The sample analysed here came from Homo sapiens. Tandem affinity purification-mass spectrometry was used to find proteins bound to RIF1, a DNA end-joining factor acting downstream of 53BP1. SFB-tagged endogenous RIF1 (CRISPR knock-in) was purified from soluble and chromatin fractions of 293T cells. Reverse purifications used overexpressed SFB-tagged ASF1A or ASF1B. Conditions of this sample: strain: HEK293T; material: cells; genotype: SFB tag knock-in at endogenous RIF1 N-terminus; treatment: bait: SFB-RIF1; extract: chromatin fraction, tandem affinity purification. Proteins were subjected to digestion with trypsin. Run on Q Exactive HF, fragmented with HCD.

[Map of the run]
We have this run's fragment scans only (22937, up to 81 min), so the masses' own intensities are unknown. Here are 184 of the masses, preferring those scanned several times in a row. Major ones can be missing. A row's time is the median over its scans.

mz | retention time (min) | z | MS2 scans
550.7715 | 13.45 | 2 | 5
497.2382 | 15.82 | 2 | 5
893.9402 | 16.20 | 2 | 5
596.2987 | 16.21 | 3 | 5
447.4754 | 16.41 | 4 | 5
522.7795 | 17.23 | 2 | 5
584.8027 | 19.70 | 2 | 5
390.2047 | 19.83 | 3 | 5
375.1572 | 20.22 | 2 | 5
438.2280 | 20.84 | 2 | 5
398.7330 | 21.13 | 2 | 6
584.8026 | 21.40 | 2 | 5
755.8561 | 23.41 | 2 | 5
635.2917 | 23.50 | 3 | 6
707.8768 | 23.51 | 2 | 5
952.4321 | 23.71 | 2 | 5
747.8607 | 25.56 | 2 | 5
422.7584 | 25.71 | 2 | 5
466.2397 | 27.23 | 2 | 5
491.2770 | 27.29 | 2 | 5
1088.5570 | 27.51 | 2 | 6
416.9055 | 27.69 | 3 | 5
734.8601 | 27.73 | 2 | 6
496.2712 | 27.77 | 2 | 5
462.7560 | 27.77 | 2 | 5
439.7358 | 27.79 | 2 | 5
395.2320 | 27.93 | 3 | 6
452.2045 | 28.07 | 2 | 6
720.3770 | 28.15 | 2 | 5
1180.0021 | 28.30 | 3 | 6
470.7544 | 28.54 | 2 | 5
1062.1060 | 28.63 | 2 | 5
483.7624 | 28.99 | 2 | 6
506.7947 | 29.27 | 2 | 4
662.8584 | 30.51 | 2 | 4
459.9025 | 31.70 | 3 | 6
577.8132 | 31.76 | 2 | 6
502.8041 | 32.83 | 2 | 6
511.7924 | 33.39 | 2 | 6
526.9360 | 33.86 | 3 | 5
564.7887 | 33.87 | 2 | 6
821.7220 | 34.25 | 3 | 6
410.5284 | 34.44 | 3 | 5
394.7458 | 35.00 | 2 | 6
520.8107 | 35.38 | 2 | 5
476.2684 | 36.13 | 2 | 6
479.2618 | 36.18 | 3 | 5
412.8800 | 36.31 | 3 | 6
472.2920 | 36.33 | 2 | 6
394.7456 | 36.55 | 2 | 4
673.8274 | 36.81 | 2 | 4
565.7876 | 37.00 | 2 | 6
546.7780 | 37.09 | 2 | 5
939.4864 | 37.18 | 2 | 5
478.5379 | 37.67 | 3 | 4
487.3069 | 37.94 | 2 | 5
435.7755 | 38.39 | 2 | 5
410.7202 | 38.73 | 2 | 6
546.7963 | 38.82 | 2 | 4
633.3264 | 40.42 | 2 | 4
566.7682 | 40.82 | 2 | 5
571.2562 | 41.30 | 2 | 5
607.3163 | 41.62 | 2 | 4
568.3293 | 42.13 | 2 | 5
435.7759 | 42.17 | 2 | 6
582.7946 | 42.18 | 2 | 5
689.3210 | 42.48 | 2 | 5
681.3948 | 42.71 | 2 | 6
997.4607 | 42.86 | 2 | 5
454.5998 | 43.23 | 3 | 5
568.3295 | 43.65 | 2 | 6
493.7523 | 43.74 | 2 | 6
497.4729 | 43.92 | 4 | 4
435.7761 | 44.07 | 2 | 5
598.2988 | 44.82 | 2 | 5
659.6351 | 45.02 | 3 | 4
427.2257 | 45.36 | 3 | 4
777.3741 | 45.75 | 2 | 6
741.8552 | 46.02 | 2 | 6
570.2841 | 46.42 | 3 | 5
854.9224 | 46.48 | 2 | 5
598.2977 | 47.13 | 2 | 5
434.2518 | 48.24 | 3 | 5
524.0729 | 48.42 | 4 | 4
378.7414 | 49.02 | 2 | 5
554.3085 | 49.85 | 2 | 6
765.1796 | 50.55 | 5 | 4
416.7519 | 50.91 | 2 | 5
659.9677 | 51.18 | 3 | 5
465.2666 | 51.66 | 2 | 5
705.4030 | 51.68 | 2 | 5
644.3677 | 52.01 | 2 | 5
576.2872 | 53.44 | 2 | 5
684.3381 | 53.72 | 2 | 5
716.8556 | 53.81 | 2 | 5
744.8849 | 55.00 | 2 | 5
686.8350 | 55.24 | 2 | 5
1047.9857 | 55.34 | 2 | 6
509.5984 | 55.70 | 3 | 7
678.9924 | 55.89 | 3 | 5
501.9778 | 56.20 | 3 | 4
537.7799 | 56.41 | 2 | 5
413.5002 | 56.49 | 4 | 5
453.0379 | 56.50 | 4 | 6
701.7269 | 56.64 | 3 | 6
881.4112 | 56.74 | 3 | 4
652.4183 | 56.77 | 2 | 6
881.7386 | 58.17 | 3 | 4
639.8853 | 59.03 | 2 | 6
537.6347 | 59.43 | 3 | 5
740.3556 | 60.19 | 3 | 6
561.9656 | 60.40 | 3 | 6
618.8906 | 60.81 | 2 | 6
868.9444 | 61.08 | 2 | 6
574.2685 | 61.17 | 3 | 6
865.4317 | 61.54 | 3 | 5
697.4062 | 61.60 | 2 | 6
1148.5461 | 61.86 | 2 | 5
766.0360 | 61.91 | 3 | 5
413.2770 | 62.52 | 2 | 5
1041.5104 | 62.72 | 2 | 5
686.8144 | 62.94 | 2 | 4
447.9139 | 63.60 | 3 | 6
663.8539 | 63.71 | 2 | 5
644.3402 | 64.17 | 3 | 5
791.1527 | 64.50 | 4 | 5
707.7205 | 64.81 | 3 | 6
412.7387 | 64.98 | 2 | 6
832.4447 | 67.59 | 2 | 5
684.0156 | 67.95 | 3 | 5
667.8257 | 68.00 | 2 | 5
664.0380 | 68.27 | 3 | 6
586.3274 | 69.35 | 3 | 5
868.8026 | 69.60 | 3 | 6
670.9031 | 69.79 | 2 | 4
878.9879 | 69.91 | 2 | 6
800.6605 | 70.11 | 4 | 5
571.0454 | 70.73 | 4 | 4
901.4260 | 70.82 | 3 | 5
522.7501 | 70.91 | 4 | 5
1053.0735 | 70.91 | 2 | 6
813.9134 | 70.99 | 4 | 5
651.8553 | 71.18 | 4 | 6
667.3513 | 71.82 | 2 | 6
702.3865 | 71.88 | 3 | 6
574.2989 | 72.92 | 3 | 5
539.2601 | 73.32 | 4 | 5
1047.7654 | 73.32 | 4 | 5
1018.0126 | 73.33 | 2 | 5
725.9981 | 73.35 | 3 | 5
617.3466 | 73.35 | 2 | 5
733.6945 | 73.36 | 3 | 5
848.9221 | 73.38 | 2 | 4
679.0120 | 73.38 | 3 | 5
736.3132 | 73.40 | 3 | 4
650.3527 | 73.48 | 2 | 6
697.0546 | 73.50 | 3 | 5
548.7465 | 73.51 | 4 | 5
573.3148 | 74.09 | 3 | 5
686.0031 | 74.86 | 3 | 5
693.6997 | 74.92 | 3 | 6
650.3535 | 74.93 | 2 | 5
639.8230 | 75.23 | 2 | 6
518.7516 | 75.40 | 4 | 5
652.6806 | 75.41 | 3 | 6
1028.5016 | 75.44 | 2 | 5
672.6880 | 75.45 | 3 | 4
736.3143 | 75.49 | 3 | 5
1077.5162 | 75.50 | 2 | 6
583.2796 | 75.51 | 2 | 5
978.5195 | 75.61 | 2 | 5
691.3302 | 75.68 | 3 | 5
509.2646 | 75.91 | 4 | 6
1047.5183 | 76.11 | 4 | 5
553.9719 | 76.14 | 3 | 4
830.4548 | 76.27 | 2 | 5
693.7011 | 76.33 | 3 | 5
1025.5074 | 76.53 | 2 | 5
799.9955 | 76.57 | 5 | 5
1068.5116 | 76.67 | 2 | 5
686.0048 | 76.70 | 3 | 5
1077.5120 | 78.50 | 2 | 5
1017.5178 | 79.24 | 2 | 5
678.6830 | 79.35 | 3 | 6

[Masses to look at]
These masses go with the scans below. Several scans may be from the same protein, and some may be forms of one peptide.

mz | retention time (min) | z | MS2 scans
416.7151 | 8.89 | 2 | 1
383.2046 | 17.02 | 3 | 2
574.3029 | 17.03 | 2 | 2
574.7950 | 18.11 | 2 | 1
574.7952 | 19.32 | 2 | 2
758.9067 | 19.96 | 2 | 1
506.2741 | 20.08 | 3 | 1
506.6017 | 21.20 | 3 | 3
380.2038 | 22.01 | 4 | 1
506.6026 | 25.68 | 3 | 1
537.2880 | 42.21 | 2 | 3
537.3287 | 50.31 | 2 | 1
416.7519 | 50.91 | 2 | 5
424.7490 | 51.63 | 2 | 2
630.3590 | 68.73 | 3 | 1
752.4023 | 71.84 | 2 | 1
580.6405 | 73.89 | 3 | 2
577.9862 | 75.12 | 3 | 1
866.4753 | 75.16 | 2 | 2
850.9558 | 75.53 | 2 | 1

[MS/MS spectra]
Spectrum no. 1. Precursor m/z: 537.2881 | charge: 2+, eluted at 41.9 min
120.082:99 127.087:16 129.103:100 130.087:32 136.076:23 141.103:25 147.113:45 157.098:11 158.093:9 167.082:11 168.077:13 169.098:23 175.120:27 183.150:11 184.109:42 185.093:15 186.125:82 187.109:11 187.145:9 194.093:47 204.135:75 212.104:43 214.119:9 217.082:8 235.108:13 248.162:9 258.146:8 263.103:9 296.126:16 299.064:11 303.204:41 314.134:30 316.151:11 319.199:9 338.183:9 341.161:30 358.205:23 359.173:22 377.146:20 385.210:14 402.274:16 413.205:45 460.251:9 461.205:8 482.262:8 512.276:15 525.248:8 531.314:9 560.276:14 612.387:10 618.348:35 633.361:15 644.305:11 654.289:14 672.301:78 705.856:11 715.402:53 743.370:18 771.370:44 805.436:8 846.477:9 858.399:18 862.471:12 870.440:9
Putative peptide: QT[Dehydrated]FPSEVVGK
Match confidence: strong, 85%
Assigned peaks:
  120.08 immonium F
  129.10 y1-H2O+
  130.09 y1-NH3+
  147.11 y1+
  157.10 int VG
  167.08 int PS-H2O
  184.11 a2+
  185.09 int PS
  186.13 y2-H2O+
  187.11 y2-NH3+
  194.09 b2-H2O+
  204.14 y2+
  212.10 b2+
  217.08 int SE
  296.13 int PSE-H2O
  303.20 y3+
  314.13 int PSE
  316.15 int SEV
  341.16 b3-H2O+
  358.21 y7++
  359.17 b3+
  385.21 int EVVG
  402.27 y4+
  413.21 int PSEV
  461.21 int FPSE
  512.28 int PSEVV
  525.25 b5-H2O+
  531.31 y5+
  618.35 y6+
  644.31 a6+
  654.29 b6-H2O+
  672.30 b6+
  715.40 y7+
  743.37 a7+
  771.37 b7+
  862.47 y8+
  870.44 b8+

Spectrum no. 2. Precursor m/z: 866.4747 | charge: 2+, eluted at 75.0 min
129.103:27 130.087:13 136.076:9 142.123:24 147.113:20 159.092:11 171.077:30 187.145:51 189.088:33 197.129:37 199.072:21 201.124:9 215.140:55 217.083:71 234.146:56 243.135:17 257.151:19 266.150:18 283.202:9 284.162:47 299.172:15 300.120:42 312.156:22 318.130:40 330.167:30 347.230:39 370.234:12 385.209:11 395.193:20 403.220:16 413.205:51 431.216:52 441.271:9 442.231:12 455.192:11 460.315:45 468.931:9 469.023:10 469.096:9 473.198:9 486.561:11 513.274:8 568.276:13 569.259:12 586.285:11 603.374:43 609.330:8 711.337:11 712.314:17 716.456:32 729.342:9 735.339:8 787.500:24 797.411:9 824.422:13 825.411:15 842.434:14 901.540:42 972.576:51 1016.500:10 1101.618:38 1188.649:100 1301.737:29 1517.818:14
Putative peptide: ITSELSEANALE[Methyl]LLSK
Match confidence: strong, 90%
Assigned peaks:
  129.10 y1-H2O+
  130.09 y1-NH3+
  147.11 y1+
  171.08 int TS-H2O
  187.15 a2+
  189.09 int TS
  197.13 b2-H2O+
  199.07 int SE-H2O
  201.12 int LS
  215.14 b2+
  217.08 int SE
  234.15 y2+
  243.14 int EL
  257.15 int LE[Methyl]
  284.16 b3-H2O+
  299.17 int NAL
  300.12 int TSE-H2O
  312.16 int SEL-H2O
  318.13 int TSE
  330.17 int SEL
  347.23 y3+
  370.23 int LE[Methyl]L
  403.22 a4+
  413.21 b4-H2O+
  431.22 b4+
  441.27 int ALE[Methyl]L
  442.23 int NALE[Methyl]
  460.32 y4+
  603.37 y5+
  716.46 y6+
  787.50 y7+
  901.54 y8+
  972.58 y9+
  1016.50 b10+
  1101.62 y10+
  1188.65 y11+
  1301.74 y12+
  1517.82 y14+

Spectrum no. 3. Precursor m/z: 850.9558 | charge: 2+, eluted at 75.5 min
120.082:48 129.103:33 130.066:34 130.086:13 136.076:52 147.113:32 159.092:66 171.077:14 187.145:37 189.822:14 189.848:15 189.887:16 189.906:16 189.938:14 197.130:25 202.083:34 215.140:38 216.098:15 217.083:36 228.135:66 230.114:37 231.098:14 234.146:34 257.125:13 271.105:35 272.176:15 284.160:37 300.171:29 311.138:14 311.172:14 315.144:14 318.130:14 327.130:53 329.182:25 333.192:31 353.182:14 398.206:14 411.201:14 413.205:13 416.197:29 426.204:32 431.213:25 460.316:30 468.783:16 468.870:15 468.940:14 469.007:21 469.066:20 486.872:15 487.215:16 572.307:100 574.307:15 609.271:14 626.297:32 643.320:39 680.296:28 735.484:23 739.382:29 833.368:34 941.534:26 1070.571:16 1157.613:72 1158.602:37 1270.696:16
Against scan 2, this peptide measures about 31.04 Da lighter. Recurring here: that scan's b2+, b4+, y1+, y2+ and y4+. Moved by the same mass: that scan's y9+ to 941.53, y10+ to 1070.57, y11+ to 1157.61, y12+ to 1270.70.
Putative peptide: ITSELSEAN[Ammonia-loss]ALELLSK
Match confidence: moderate, 70%
Assigned peaks:
  129.10 y1-H2O+
  130.09 y1-NH3+
  147.11 y1+
  187.15 a2+
  197.13 b2-H2O+
  215.14 b2+
  234.15 y2+
  284.16 b3-H2O+
  318.13 int TSE
  353.18 int AN[Ammonia-loss]AL
  413.21 b4-H2O+
  431.21 b4+
  460.32 y4+
  941.53 y9+
  1070.57 y10+
  1157.61 y11+
  1270.70 y12+

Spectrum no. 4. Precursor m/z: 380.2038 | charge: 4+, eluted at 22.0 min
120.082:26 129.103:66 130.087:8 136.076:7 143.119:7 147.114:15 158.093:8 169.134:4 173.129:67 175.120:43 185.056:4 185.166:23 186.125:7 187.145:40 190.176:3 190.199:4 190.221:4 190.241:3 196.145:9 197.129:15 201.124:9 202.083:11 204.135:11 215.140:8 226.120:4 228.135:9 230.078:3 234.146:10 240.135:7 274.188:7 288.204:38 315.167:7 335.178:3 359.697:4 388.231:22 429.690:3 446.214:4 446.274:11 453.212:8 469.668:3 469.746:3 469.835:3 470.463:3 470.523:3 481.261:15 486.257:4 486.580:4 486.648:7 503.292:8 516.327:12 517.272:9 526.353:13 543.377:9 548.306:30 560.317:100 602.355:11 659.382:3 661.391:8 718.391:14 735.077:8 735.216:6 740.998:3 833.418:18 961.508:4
Putative peptide: LNDTIKN[Deamidated]SDKNVR
Match confidence: very strong, 99%
Assigned peaks:
  158.09 y1-NH3+
  175.12 y1+
  228.14 b2+
  240.14 y6+++
  274.19 y2+
  315.17 a3+
  359.70 y6++
  388.23 y3+
  481.26 y8++
  516.33 y4+
  718.39 y6+
  833.42 y7+
  961.51 y8+

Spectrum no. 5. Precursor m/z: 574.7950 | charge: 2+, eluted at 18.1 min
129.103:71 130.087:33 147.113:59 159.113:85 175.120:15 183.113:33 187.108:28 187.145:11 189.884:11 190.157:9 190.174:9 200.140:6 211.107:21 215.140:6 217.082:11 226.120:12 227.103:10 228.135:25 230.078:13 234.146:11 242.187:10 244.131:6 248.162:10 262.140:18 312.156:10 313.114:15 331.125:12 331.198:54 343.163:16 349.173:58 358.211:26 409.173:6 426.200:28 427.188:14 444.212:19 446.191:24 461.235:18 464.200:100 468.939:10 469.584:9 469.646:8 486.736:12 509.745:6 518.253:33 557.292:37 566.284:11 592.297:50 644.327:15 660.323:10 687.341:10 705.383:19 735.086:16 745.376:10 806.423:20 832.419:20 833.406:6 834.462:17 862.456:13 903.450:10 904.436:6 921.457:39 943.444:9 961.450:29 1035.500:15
Compared with scan 4, the neutral mass is about 369.21 Da lighter. The peaks in common include scan 4's b2+. Moved by the same mass: that scan's y4+ to 147.11 (y1+ here), y6+ to 349.17 (y3+ here), y7+ to 464.20 (y4+ here), y8+ to 592.30 (y5+ here).
Putative peptide: LNDTIKN[Deamidated]SDK
Match confidence: very strong, 99%
Assigned peaks:
  129.10 y1-H2O+
  130.09 y1-NH3+
  147.11 y1+
  187.15 int TI-CO
  200.14 a2+
  211.11 b2-NH3+
  215.14 int TI
  217.08 int DT
  228.14 b2+
  230.08 int ND
  242.19 int IK
  244.13 y2-H2O+
  262.14 y2+
  313.11 int NDT-H2O
  331.13 int NDT
  343.16 b3+
  349.17 y3+
  426.20 b4-H2O+
  427.19 b4-NH3+
  444.21 b4+
  446.19 y4-H2O+
  461.24 y8++
  464.20 y4+
  509.75 y9-NH3++
  518.25 y9++
  557.29 b5+
  566.28 precursor-NH3++
  592.30 y5+
  705.38 y6+
  806.42 y7+
  903.45 y8-H2O+
  904.44 y8-NH3+
  921.46 y8+
  1035.50 y9+

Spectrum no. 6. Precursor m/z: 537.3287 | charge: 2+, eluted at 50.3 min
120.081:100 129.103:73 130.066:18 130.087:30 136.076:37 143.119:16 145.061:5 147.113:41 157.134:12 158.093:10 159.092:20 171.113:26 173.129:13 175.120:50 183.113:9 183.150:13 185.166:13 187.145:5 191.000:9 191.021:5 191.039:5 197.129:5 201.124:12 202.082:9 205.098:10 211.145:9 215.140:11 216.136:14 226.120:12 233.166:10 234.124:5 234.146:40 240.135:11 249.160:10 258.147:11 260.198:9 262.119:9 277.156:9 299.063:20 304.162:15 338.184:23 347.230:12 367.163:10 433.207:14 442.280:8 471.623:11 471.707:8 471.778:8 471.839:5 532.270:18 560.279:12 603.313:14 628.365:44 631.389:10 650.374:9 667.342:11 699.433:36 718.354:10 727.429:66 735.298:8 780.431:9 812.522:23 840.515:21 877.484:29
Putative peptide: TRALWVISK
Match confidence: strong, 85%
Assigned peaks:
  129.10 y1-H2O+
  130.09 y1-NH3+
  147.11 y1+
  159.09 immonium W
  215.14 y4-NH3++
  216.14 y2-H2O+
  234.15 y2+
  347.23 y3+
  442.28 b4+
  628.37 b5+
  699.43 a6+
  727.43 b6+
  812.52 a7+
  840.52 b7+

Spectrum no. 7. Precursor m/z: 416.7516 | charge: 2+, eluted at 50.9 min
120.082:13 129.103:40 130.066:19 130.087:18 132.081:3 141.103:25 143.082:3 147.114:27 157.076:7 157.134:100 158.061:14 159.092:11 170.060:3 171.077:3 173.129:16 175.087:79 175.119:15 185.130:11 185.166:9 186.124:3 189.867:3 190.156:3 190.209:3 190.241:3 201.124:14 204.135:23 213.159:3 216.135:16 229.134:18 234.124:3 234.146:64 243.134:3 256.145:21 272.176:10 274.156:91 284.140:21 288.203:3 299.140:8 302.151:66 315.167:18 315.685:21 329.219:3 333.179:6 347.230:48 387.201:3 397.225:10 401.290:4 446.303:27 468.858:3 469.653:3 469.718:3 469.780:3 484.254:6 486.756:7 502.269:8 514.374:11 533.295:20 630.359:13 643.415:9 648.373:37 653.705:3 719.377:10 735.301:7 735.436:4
Compared with scan 6, this peptide measures about 241.15 Da lighter. Recurring here: that scan's y1+, y2+ and y3+. Moved by the same mass: that scan's b5+ to 387.20 (b3+ here).
Putative peptide: ALW[Oxidation]VISK
Match confidence: strong, 90%
Assigned peaks:
  129.10 y1-H2O+
  130.09 y1-NH3+
  147.11 y1+
  157.13 a2+
  159.09 immonium W
  185.13 b2+
  216.14 y2-H2O+
  234.15 y2+
  315.69 y5-H2O++
  329.22 y3-H2O+
  347.23 y3+
  387.20 b3+
  446.30 y4+
  502.27 int W[Oxidation]VIS
  630.36 y5-H2O+
  648.37 y5+

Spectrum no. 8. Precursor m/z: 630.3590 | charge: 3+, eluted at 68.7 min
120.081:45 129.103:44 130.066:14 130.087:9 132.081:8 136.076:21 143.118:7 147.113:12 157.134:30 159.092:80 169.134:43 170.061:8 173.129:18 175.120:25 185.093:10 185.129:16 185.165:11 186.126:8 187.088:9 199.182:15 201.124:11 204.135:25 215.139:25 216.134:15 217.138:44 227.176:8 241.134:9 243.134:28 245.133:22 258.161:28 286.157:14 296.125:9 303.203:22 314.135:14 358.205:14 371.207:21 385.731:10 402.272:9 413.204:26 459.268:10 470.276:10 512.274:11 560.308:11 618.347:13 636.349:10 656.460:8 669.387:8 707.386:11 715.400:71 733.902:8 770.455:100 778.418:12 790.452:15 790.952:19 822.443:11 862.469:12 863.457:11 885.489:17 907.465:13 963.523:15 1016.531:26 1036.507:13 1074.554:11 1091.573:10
Against scan 1, the neutral mass is about 815.49 Da heavier. Recurring here: scan 1's y1+, y2+, y3+, y4+, y6+, y7+, y7++ and y8+.
Putative peptide: ALWVISKQTFPSEVVGK
Match confidence: very strong, 99%
Assigned peaks:
  120.08 immonium F
  129.10 y1-H2O+
  130.09 y1-NH3+
  147.11 y1+
  157.13 a2+
  159.09 immonium W
  185.13 b2+
  186.13 y2-H2O+
  204.14 y2+
  296.13 int PSE-H2O
  303.20 y3+
  314.14 int PSE
  358.21 y7++
  371.21 b3+
  402.27 y4+
  413.20 int PSEV
  470.28 b4+
  512.27 int PSEVV
  618.35 y6+
  715.40 y7+
  862.47 y8+
  963.52 y9+
  1074.55 y10-NH3+
  1091.57 y10+

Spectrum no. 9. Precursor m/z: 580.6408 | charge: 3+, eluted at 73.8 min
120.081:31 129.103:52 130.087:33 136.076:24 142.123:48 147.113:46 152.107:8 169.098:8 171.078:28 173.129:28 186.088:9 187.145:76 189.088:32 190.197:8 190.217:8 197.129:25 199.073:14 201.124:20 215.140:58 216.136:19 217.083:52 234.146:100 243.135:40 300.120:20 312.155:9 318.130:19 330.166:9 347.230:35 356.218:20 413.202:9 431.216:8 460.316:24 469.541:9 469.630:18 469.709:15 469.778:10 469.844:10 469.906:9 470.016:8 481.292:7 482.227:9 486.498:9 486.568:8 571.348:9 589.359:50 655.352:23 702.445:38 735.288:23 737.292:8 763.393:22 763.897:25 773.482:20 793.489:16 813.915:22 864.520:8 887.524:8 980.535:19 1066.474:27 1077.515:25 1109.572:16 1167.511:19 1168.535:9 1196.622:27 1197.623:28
Against scan 2, this peptide measures about 7.97 Da heavier. The peaks in common include that scan's b2+, b4+, y1+, y2+, y3+ and y4+. Shifted by that mass: that scan's y11+ to 1196.62.
Putative peptide: ITSELSEANALELLSK with a sodium ion in place of a proton (+21.982 Da) (unlocalised)
Match confidence: strong, 90%
Assigned peaks:
  129.10 y1-H2O+
  130.09 y1-NH3+
  147.11 y1+
  171.08 int TS-H2O
  173.13 int LS-CO
  186.09 int AN
  187.15 a2+
  189.09 int TS
  197.13 b2-H2O+
  199.07 int SE-H2O
  201.12 int LS
  215.14 b2+
  216.14 y2-H2O+
  217.08 int SE
  234.15 y2+
  243.14 int EL
  300.12 int TSE-H2O
  312.16 int SEL-H2O
  318.13 int TSE
  330.17 int SEL
  347.23 y3+
  356.22 int LEL
  413.20 b4-H2O+
  431.22 b4+
  460.32 y4+
  571.35 y5-H2O+
  589.36 y5+
  655.35 y12++
  702.45 y6+
  763.39 y14++
  763.90 y14++ isotope
  773.48 y7+
  813.92 y15++
  887.52 y8+
  1196.62 y11+
  1197.62 y11+ isotope

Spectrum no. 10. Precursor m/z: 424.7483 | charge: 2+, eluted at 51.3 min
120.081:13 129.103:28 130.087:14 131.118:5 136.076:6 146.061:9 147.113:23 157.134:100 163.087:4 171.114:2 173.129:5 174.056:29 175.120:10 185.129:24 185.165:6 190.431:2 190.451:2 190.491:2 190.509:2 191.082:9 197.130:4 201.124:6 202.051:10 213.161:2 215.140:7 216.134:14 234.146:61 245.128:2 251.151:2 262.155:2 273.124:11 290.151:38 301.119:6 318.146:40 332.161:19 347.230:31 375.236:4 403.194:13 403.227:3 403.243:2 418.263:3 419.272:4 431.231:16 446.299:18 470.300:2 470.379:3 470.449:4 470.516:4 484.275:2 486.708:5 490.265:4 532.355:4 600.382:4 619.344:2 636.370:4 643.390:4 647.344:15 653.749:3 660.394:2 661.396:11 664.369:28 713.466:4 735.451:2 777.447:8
Compared with scan 7, the neutral mass is about 15.99 Da heavier. Shared peaks include that scan's b2+, y1+, y2+, y3+ and y4+. Moved by the same mass: scan 7's b3+ to 403.19, y5+ to 664.37.
Putative peptide: ALW[Dioxidation]VISK
Match confidence: strong, 90%
Assigned peaks:
  129.10 y1-H2O+
  130.09 y1-NH3+
  147.11 y1+
  157.13 a2+
  173.13 int IS-CO
  185.13 b2+
  185.17 int VI-CO
  201.12 int IS
  213.16 int VI
  215.14 y4-NH3++
  216.13 y2-H2O+
  234.15 y2+
  290.15 int W[Dioxidation]V-CO
  318.15 int W[Dioxidation]V
  332.16 int LW[Dioxidation]
  347.23 y3+
  403.19 b3+
  431.23 int LW[Dioxidation]V
  446.30 y4+
  647.34 y5-NH3+
  664.37 y5+
  777.45 y6+

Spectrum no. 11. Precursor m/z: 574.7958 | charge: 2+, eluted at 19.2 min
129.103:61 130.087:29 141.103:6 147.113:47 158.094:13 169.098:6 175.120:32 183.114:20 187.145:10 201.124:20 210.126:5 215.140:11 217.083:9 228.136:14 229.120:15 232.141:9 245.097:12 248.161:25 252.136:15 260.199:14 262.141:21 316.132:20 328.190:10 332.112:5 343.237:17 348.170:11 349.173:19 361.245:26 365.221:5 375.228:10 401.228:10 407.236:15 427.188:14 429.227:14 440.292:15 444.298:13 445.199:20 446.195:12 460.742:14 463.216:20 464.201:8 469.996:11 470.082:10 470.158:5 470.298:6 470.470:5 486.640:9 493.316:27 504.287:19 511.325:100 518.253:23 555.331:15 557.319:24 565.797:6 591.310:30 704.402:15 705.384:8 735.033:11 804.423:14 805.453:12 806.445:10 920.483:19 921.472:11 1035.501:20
Same precursor as scan 5. A modification may sit on another residue here, which would move the fragments between the two sites. Recurring here: scan 5's y1+, y2+, y3+, y9+ and y9++.
Putative peptide: LN[Deamidated]DTIKNSDK
Match confidence: very strong, 99%
Assigned peaks:
  129.10 y1-H2O+
  130.09 y1-NH3+
  147.11 y1+
  201.12 a2+
  229.12 b2+
  262.14 y2+
  332.11 int N[Deamidated]DT
  343.24 int TIK
  349.17 y3+
  427.19 b4-H2O+
  445.20 b4+
  446.20 y4-NH3+
  460.74 y8++
  463.22 y4+
  518.25 y9++
  565.80 precursor-H2O++
  591.31 y5+
  704.40 y6+
  805.45 y7+
  920.48 y8+
  1035.50 y9+

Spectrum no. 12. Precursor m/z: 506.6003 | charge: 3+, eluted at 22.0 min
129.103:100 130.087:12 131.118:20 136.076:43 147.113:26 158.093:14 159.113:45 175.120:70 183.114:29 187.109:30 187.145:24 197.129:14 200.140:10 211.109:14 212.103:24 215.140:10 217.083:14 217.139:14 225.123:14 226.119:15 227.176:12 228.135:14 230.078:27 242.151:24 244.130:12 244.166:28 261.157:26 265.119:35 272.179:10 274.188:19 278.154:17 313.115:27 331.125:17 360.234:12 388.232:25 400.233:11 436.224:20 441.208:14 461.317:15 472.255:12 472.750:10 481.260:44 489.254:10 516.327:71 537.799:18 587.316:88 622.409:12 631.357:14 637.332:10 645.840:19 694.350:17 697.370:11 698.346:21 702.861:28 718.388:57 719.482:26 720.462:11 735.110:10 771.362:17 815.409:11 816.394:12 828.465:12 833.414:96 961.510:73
The same neutral mass as scan 4, at another charge and at about the same time. Recurring here: scan 4's y1+, y2+, y3+, y4+, y6+, y7+, y8+ and y8++.
Putative peptide: LNDTIKN[Deamidated]SDKNVR
Match confidence: very strong, 99%
Assigned peaks:
  158.09 y1-NH3+
  175.12 y1+
  187.15 int TI-CO
  197.13 int TI-H2O
  200.14 a2+
  211.11 b2-NH3+
  215.14 int TI
  217.08 int DT
  228.14 b2+
  230.08 int ND
  244.13 int KN[Deamidated]
  274.19 y2+
  313.12 int NDT-H2O
  331.13 int NDT
  388.23 y3+
  472.26 y8-H2O++
  472.75 y8-NH3++
  481.26 y8++
  516.33 y4+
  537.80 y9++
  631.36 y5+
  645.84 y11++
  694.35 y12-NH3++
  702.86 y12++
  718.39 y6+
  815.41 y7-H2O+
  816.39 y7-NH3+
  833.41 y7+
  961.51 y8+

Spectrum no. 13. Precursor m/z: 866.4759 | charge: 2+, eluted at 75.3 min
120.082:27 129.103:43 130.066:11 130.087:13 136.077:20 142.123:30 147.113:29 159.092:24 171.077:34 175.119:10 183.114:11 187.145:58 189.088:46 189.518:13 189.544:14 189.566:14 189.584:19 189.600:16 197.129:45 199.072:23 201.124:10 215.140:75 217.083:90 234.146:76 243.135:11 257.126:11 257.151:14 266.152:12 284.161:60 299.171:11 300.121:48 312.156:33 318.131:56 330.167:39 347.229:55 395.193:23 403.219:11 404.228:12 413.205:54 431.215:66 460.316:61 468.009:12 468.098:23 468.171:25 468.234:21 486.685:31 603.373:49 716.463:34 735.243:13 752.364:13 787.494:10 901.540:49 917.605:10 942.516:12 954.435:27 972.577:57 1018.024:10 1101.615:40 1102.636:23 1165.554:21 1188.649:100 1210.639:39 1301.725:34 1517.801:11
Same precursor as scan 2 and at about the same time. The peaks in common include scan 2's y6+, y7+, y8+, y9+, y10+, y11+, y12+ and y14+.
Putative peptide: ITSELSEANALE[Methyl]LLSK
Match confidence: strong, 90%
Assigned peaks:
  129.10 y1-H2O+
  130.09 y1-NH3+
  147.11 y1+
  171.08 int TS-H2O
  183.11 int LS-H2O
  187.15 a2+
  189.09 int TS
  197.13 b2-H2O+
  199.07 int SE-H2O
  201.12 int LS
  215.14 b2+
  217.08 int SE
  234.15 y2+
  243.14 int EL
  257.13 int ANA
  257.15 int LE[Methyl]
  284.16 b3-H2O+
  299.17 int NAL
  300.12 int TSE-H2O
  312.16 int SEL-H2O
  318.13 int TSE
  330.17 int SEL
  347.23 y3+
  403.22 a4+
  413.21 b4-H2O+
  431.22 b4+
  460.32 y4+
  603.37 y5+
  716.46 y6+
  787.49 y7+
  901.54 y8+
  972.58 y9+
  1101.62 y10+
  1188.65 y11+
  1301.73 y12+
  1517.80 y14+

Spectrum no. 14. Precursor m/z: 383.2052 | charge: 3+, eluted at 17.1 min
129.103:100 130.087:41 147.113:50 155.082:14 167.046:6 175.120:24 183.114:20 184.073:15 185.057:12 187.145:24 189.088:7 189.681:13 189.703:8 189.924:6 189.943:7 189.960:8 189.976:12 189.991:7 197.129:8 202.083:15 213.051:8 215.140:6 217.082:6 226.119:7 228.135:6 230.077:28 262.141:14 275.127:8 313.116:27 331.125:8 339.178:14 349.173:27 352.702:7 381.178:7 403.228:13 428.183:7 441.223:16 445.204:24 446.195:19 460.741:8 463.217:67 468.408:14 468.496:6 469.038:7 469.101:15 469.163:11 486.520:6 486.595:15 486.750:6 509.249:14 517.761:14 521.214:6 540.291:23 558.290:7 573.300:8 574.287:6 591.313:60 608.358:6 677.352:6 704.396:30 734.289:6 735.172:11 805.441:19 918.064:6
Against scan 5, this peptide measures about 0.98 Da lighter. Shared peaks include scan 5's b2+, y1+, y2+ and y3+. Moved by the same mass, divided by the ion's charge: scan 5's y4+ to 463.22, y5+ to 591.31, y6+ to 704.40, y7+ to 805.44, y8++ to 460.74.
Putative peptide: LNDTIKNSDK
Match confidence: very strong, 99%
Assigned peaks:
  129.10 y1-H2O+
  130.09 y1-NH3+
  147.11 y1+
  184.07 int NS-H2O
  187.15 int TI-CO
  189.09 int DT-CO
  197.13 int TI-H2O
  202.08 int NS
  215.14 int TI
  217.08 int DT
  228.14 b2+
  230.08 int ND
  262.14 y2+
  313.12 int NDT-H2O
  331.13 int NDT
  349.17 y3+
  352.70 y6++
  403.23 y7++
  445.20 y4-H2O+
  446.20 y4-NH3+
  460.74 y8++
  463.22 y4+
  509.25 y9-NH3++
  517.76 y9++
  573.30 y5-H2O+
  574.29 y5-NH3+
  591.31 y5+
  704.40 y6+
  805.44 y7+

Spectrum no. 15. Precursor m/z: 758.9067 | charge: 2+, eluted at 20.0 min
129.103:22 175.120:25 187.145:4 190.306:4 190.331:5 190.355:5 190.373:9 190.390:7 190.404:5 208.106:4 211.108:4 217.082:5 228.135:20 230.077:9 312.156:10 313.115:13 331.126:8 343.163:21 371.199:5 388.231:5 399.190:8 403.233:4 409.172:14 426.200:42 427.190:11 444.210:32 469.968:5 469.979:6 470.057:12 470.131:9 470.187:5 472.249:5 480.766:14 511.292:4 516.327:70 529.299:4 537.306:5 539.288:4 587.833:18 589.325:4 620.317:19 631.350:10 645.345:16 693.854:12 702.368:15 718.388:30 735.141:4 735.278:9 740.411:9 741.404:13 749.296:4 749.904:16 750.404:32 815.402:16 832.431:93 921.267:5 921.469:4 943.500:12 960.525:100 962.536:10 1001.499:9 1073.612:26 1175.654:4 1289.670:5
Against scan 12, the neutral mass is about 0.98 Da lighter. The peaks in common include that scan's b2+, y1+, y3+, y4+, y5+ and y6+. Moved by the same mass, divided by the ion's charge: that scan's y7+ to 832.43, y8+ to 960.53, y8++ to 480.77, y9++ to 537.31, y11++ to 645.35.
Putative peptide: LNDTIKNSDKNVR
Match confidence: very strong, 99%
Assigned peaks:
  175.12 y1+
  211.11 b2-NH3+
  217.08 int DT
  228.14 b2+
  230.08 int ND
  313.12 int NDT-H2O
  331.13 int NDT
  343.16 b3+
  388.23 y3+
  426.20 b4-H2O+
  444.21 b4+
  472.25 y8-NH3++
  480.77 y8++
  516.33 y4+
  537.31 y9++
  539.29 b5-H2O+
  587.83 y10++
  631.35 y5+
  645.35 y11++
  693.85 y12-NH3++
  702.37 y12++
  718.39 y6+
  749.90 precursor-H2O++
  750.40 precursor-NH3++
  815.40 y7-NH3+
  832.43 y7+
  943.50 y8-NH3+
  960.53 y8+
  1001.50 b9+
  1073.61 y9+

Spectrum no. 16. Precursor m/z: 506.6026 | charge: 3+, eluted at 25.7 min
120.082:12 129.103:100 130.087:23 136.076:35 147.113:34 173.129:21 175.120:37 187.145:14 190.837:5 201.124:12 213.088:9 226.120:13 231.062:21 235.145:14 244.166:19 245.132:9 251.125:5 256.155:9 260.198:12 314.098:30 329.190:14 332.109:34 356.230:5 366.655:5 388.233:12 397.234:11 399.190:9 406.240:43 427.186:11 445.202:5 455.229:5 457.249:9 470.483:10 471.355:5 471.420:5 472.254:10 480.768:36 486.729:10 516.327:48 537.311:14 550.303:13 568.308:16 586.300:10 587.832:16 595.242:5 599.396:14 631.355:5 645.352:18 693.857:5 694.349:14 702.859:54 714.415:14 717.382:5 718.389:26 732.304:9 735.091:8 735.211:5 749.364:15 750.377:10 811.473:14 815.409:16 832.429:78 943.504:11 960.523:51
Same neutral mass as scan 4, at another charge, but 4 min later. A modification may sit on another residue here, which would move the fragments between the two sites. Shared peaks include scan 4's y1+, y3+, y4+ and y6+.
Putative peptide: LN[Deamidated]DTIKNSDKNVR
Match confidence: very strong, 99%
Assigned peaks:
  175.12 y1+
  201.12 a2+
  231.06 int N[Deamidated]D
  314.10 int N[Deamidated]DT-H2O
  332.11 int N[Deamidated]DT
  356.23 int IKN
  388.23 y3+
  427.19 b4-H2O+
  472.25 y8-NH3++
  480.77 y8++
  516.33 y4+
  537.31 y9++
  587.83 y10++
  631.36 y5+
  645.35 y11++
  693.86 y12-H2O++
  694.35 y12-NH3++
  702.86 y12++
  718.39 y6+
  815.41 y7-NH3+
  832.43 y7+
  943.50 y8-NH3+
  960.52 y8+

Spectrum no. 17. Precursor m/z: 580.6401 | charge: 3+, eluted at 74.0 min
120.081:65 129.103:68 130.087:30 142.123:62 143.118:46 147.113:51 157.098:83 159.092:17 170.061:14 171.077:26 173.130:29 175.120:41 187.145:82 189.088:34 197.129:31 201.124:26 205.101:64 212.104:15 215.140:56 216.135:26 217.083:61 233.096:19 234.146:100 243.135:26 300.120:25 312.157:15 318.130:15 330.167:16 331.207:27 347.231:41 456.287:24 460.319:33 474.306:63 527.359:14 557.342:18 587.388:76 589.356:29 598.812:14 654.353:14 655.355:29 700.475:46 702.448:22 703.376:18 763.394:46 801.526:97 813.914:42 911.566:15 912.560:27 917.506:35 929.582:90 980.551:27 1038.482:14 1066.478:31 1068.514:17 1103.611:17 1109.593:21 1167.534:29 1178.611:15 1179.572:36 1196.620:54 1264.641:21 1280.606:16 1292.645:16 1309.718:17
Same precursor as scan 9 and at about the same time. Recurring here: scan 9's y3+, y4+, y5+, y6+, y11+, y12++, y14++ and y15++.
Putative peptide: ITSELSEANALELLSK with a sodium ion in place of a proton (+21.982 Da); the site is not settled
Match confidence: strong, 90%
Assigned peaks:
  129.10 y1-H2O+
  130.09 y1-NH3+
  147.11 y1+
  187.15 a2+
  197.13 b2-H2O+
  215.14 b2+
  216.14 y2-H2O+
  234.15 y2+
  300.12 int TSE-H2O
  312.16 int SEL-H2O
  318.13 int TSE
  330.17 int SEL
  347.23 y3+
  460.32 y4+
  589.36 y5+
  598.81 y11++
  655.36 y12++
  702.45 y6+
  763.39 y14++
  813.91 y15++
  1038.48 b10+
  1109.59 y10+
  1178.61 y11-H2O+
  1196.62 y11+
  1280.61 b12+
  1309.72 y12+

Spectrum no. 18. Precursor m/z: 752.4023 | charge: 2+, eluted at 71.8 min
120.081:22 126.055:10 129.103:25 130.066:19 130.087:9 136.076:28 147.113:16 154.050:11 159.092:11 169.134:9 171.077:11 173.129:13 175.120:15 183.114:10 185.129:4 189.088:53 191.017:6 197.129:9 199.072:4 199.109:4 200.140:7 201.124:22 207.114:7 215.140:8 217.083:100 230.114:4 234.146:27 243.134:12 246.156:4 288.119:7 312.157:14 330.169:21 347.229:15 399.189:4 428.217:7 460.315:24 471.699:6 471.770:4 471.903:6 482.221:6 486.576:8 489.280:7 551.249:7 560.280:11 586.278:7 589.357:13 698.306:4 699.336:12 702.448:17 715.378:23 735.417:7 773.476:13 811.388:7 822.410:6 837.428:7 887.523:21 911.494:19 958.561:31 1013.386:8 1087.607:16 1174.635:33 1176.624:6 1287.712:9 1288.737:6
Relative to scan 2, the neutral mass is about 228.14 Da lighter. The peaks in common include that scan's y1+, y2+, y3+ and y4+.
Putative peptide: SELSEANALELLSK
Match confidence: very strong, 99%
Assigned peaks:
  129.10 y1-H2O+
  130.09 y1-NH3+
  147.11 y1+
  173.13 int LS-CO
  183.11 int LS-H2O
  185.13 int AL
  189.09 a2+
  199.07 b2-H2O+
  201.12 int LS
  215.14 int EL-CO
  217.08 b2+
  234.15 y2+
  243.13 int EL
  288.12 int SEA
  312.16 b3-H2O+
  330.17 b3+
  347.23 y3+
  399.19 b4-H2O+
  428.22 int NALE
  460.32 y4+
  589.36 y5+
  702.45 y6+
  773.48 y7+
  887.52 y8+
  958.56 y9+
  1087.61 y10+
  1174.64 y11+
  1287.71 y12+

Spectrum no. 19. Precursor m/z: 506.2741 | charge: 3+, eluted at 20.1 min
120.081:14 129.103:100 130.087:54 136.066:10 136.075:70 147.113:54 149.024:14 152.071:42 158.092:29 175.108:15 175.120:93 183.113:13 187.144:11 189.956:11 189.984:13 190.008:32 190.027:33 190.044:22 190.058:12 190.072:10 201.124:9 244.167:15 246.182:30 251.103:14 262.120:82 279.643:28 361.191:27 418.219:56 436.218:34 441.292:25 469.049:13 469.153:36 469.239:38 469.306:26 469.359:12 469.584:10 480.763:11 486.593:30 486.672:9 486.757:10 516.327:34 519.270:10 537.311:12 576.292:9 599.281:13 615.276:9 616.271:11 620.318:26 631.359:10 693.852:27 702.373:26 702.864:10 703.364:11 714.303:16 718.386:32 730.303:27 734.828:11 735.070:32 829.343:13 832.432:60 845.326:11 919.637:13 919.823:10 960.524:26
Same neutral mass as scan 15, in a different charge state and at about the same time. Shared peaks include scan 15's y4+, y5+, y6+, y7+, y8+, y8++, y9++ and y12++.
Putative peptide: LNDTIKNSDKNVR
Match confidence: very strong, 99%
Assigned peaks:
  158.09 y1-NH3+
  175.12 y1+
  480.76 y8++
  516.33 y4+
  537.31 y9++
  631.36 y5+
  693.85 y12-NH3++
  702.37 y12++
  718.39 y6+
  832.43 y7+
  960.52 y8+

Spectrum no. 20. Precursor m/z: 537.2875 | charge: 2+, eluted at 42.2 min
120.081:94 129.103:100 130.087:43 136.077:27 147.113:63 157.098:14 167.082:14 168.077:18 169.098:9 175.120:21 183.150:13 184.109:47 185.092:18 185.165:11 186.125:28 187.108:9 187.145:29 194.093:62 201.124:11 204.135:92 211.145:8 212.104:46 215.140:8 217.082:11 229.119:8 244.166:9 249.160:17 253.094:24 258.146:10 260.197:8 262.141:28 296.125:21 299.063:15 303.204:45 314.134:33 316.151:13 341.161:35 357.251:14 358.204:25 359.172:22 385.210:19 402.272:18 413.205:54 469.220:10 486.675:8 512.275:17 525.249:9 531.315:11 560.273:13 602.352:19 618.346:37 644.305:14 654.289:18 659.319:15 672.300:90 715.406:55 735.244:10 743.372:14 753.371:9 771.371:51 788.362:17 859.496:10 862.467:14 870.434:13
Same precursor as scan 1 and at about the same time. Recurring here: that scan's y2+, y3+, y4+, y5+, y6+, y7+, y7++ and y8+.
Putative peptide: QT[Dehydrated]FPSEVVGK
Match confidence: strong, 90%
Assigned peaks:
  120.08 immonium F
  129.10 y1-H2O+
  130.09 y1-NH3+
  147.11 y1+
  157.10 int VG
  167.08 int PS-H2O
  184.11 a2+
  185.09 int PS
  186.13 y2-H2O+
  187.11 y2-NH3+
  194.09 b2-H2O+
  201.12 int EV-CO
  204.14 y2+
  212.10 b2+
  217.08 int SE
  229.12 int EV
  296.13 int PSE-H2O
  303.20 y3+
  314.13 int PSE
  316.15 int SEV
  341.16 b3-H2O+
  358.20 y7++
  359.17 b3+
  385.21 int EVVG
  402.27 y4+
  413.21 int PSEV
  512.28 int PSEVV
  525.25 b5-H2O+
  531.32 y5+
  618.35 y6+
  644.31 a6+
  654.29 b6-H2O+
  672.30 b6+
  715.41 y7+
  743.37 a7+
  771.37 b7+
  862.47 y8+
  870.43 b8+

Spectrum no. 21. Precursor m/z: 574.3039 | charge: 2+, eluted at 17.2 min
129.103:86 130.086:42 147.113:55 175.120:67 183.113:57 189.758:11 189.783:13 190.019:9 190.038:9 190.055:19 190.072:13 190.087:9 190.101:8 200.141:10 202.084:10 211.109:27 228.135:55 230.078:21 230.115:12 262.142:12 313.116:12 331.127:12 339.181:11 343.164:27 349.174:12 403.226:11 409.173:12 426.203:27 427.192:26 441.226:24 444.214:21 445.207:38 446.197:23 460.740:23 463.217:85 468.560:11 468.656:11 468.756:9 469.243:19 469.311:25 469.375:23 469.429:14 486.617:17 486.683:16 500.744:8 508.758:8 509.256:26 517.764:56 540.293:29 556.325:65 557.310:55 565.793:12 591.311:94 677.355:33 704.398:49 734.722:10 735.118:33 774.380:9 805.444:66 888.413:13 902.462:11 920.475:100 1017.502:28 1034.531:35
Same neutral mass as scan 14, in a different charge state and at about the same time. Shared peaks include scan 14's y3+, y4+, y5+, y6+, y7+, y7++, y8++ and y9++.
Putative peptide: LNDTIKNSDK
Match confidence: very strong, 99%
Assigned peaks:
  129.10 y1-H2O+
  130.09 y1-NH3+
  147.11 y1+
  200.14 a2+
  202.08 int NS
  211.11 b2-NH3+
  228.14 b2+
  230.08 int ND
  262.14 y2+
  313.12 int NDT-H2O
  331.13 int NDT
  343.16 b3+
  349.17 y3+
  403.23 y7++
  426.20 b4-H2O+
  444.21 b4+
  445.21 y4-H2O+
  446.20 y4-NH3+
  460.74 y8++
  463.22 y4+
  508.76 y9-H2O++
  517.76 y9++
  565.79 precursor-NH3++
  591.31 y5+
  704.40 y6+
  805.44 y7+
  902.46 y8-H2O+
  920.48 y8+
  1017.50 y9-NH3+

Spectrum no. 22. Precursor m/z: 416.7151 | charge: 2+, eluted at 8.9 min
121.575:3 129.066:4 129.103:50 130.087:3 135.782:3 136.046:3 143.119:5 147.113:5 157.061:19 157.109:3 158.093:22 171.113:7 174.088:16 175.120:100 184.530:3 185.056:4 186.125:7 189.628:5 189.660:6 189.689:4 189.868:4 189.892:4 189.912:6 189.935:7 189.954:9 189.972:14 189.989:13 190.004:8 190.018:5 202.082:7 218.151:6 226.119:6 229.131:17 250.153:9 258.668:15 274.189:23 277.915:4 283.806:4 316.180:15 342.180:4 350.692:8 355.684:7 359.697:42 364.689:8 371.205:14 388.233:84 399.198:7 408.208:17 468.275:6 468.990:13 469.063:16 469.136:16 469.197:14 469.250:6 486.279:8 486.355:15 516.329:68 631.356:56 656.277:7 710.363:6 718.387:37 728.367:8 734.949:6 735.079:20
Relative to scan 15, this peptide measures about 684.38 Da lighter. The peaks in common include that scan's y1+, y3+, y4+, y5+ and y6+.
Putative peptide: NSDKNVR
Match confidence: strong, 90%
Assigned peaks:
  157.11 y1-H2O+
  158.09 y1-NH3+
  174.09 a2+
  175.12 y1+
  185.06 b2-NH3+
  202.08 b2+
  250.15 y4-NH3++
  258.67 y4++
  274.19 y2+
  316.18 y5++
  350.69 y6-H2O++
  359.70 y6++
  371.21 y3-NH3+
  388.23 y3+
  408.21 precursor-NH3++
  516.33 y4+
  631.36 y5+
  718.39 y6+

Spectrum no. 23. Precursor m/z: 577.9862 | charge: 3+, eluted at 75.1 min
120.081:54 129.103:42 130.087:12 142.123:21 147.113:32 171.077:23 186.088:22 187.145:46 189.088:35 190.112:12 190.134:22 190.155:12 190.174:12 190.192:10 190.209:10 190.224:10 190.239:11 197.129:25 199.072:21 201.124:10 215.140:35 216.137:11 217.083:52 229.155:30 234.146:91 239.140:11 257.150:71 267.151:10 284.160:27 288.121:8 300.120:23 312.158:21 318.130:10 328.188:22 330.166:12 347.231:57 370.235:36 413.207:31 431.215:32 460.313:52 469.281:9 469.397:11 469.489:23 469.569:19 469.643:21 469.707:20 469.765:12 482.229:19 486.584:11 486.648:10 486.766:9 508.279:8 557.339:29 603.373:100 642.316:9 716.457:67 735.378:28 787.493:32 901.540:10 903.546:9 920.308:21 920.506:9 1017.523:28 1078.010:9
Same neutral mass as scan 13, at another charge and at about the same time. Recurring here: scan 13's y1+, y2+, y3+, y4+, y5+, y6+, y7+ and y8+.
Putative peptide: ITSELSEANALE[Methyl]LLSK
Match confidence: strong, 90%
Assigned peaks:
  129.10 y1-H2O+
  130.09 y1-NH3+
  147.11 y1+
  171.08 int TS-H2O
  186.09 int AN
  187.15 a2+
  189.09 int TS
  197.13 b2-H2O+
  199.07 int SE-H2O
  201.12 int LS
  215.14 b2+
  216.14 y2-H2O+
  217.08 int SE
  229.16 int LE[Methyl]-CO
  234.15 y2+
  239.14 int LE[Methyl]-H2O
  257.15 int LE[Methyl]
  284.16 b3-H2O+
  288.12 int SEA
  300.12 int TSE-H2O
  312.16 int SEL-H2O
  318.13 int TSE
  328.19 int ALE[Methyl]
  330.17 int SEL
  347.23 y3+
  370.24 int LE[Methyl]L
  413.21 b4-H2O+
  431.22 b4+
  460.31 y4+
  603.37 y5+
  716.46 y6+
  787.49 y7+
  901.54 y8+

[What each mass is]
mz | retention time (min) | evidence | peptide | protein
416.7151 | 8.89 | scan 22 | NSDKNVR | RIF1
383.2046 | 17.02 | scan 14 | LNDTIKNSDK | RIF1
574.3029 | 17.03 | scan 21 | LNDTIKNSDK | RIF1
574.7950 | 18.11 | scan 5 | LNDTIKN[Deamidated]SDK | RIF1
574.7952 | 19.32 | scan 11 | LN[Deamidated]DTIKNSDK | RIF1
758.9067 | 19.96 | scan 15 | LNDTIKNSDKNVR | RIF1
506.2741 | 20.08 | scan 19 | LNDTIKNSDKNVR | RIF1
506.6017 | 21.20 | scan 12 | LNDTIKN[Deamidated]SDKNVR | RIF1
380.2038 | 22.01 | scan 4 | LNDTIKN[Deamidated]SDKNVR | RIF1
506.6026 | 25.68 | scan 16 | LN[Deamidated]DTIKNSDKNVR | RIF1
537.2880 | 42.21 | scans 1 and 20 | QT[Dehydrated]FPSEVVGK | RIF1
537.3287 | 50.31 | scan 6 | TRALWVISK | RIF1
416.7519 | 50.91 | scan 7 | ALW[Oxidation]VISK | RIF1
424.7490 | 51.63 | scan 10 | ALW[Dioxidation]VISK | RIF1
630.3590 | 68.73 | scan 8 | ALWVISKQTFPSEVVGK | RIF1
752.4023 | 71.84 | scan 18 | SELSEANALELLSK | RIF1
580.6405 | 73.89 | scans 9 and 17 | ITSELSEANALELLSK plus a sodium ion in place of a proton (+21.982 Da), site not determined | RIF1
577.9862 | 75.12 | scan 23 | ITSELSEANALE[Methyl]LLSK | RIF1
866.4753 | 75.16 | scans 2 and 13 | ITSELSEANALE[Methyl]LLSK | RIF1
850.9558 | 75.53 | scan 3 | ITSELSEAN[Ammonia-loss]ALELLSK (uncertain) | RIF1, if the peptide is right

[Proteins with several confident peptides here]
- Scans 1, 2, 4, 5, 6, 7, 8, 9, 10, 11, 12, 13, 14, 15, 16, 17, 18, 19, 20, 21, 22 and 23: 9 peptides of Telomere-associated protein RIF1 (RIF1, Q5UIP0). These scans cover residues 88-135 of its 2472 residues. Scan 3 may belong here too.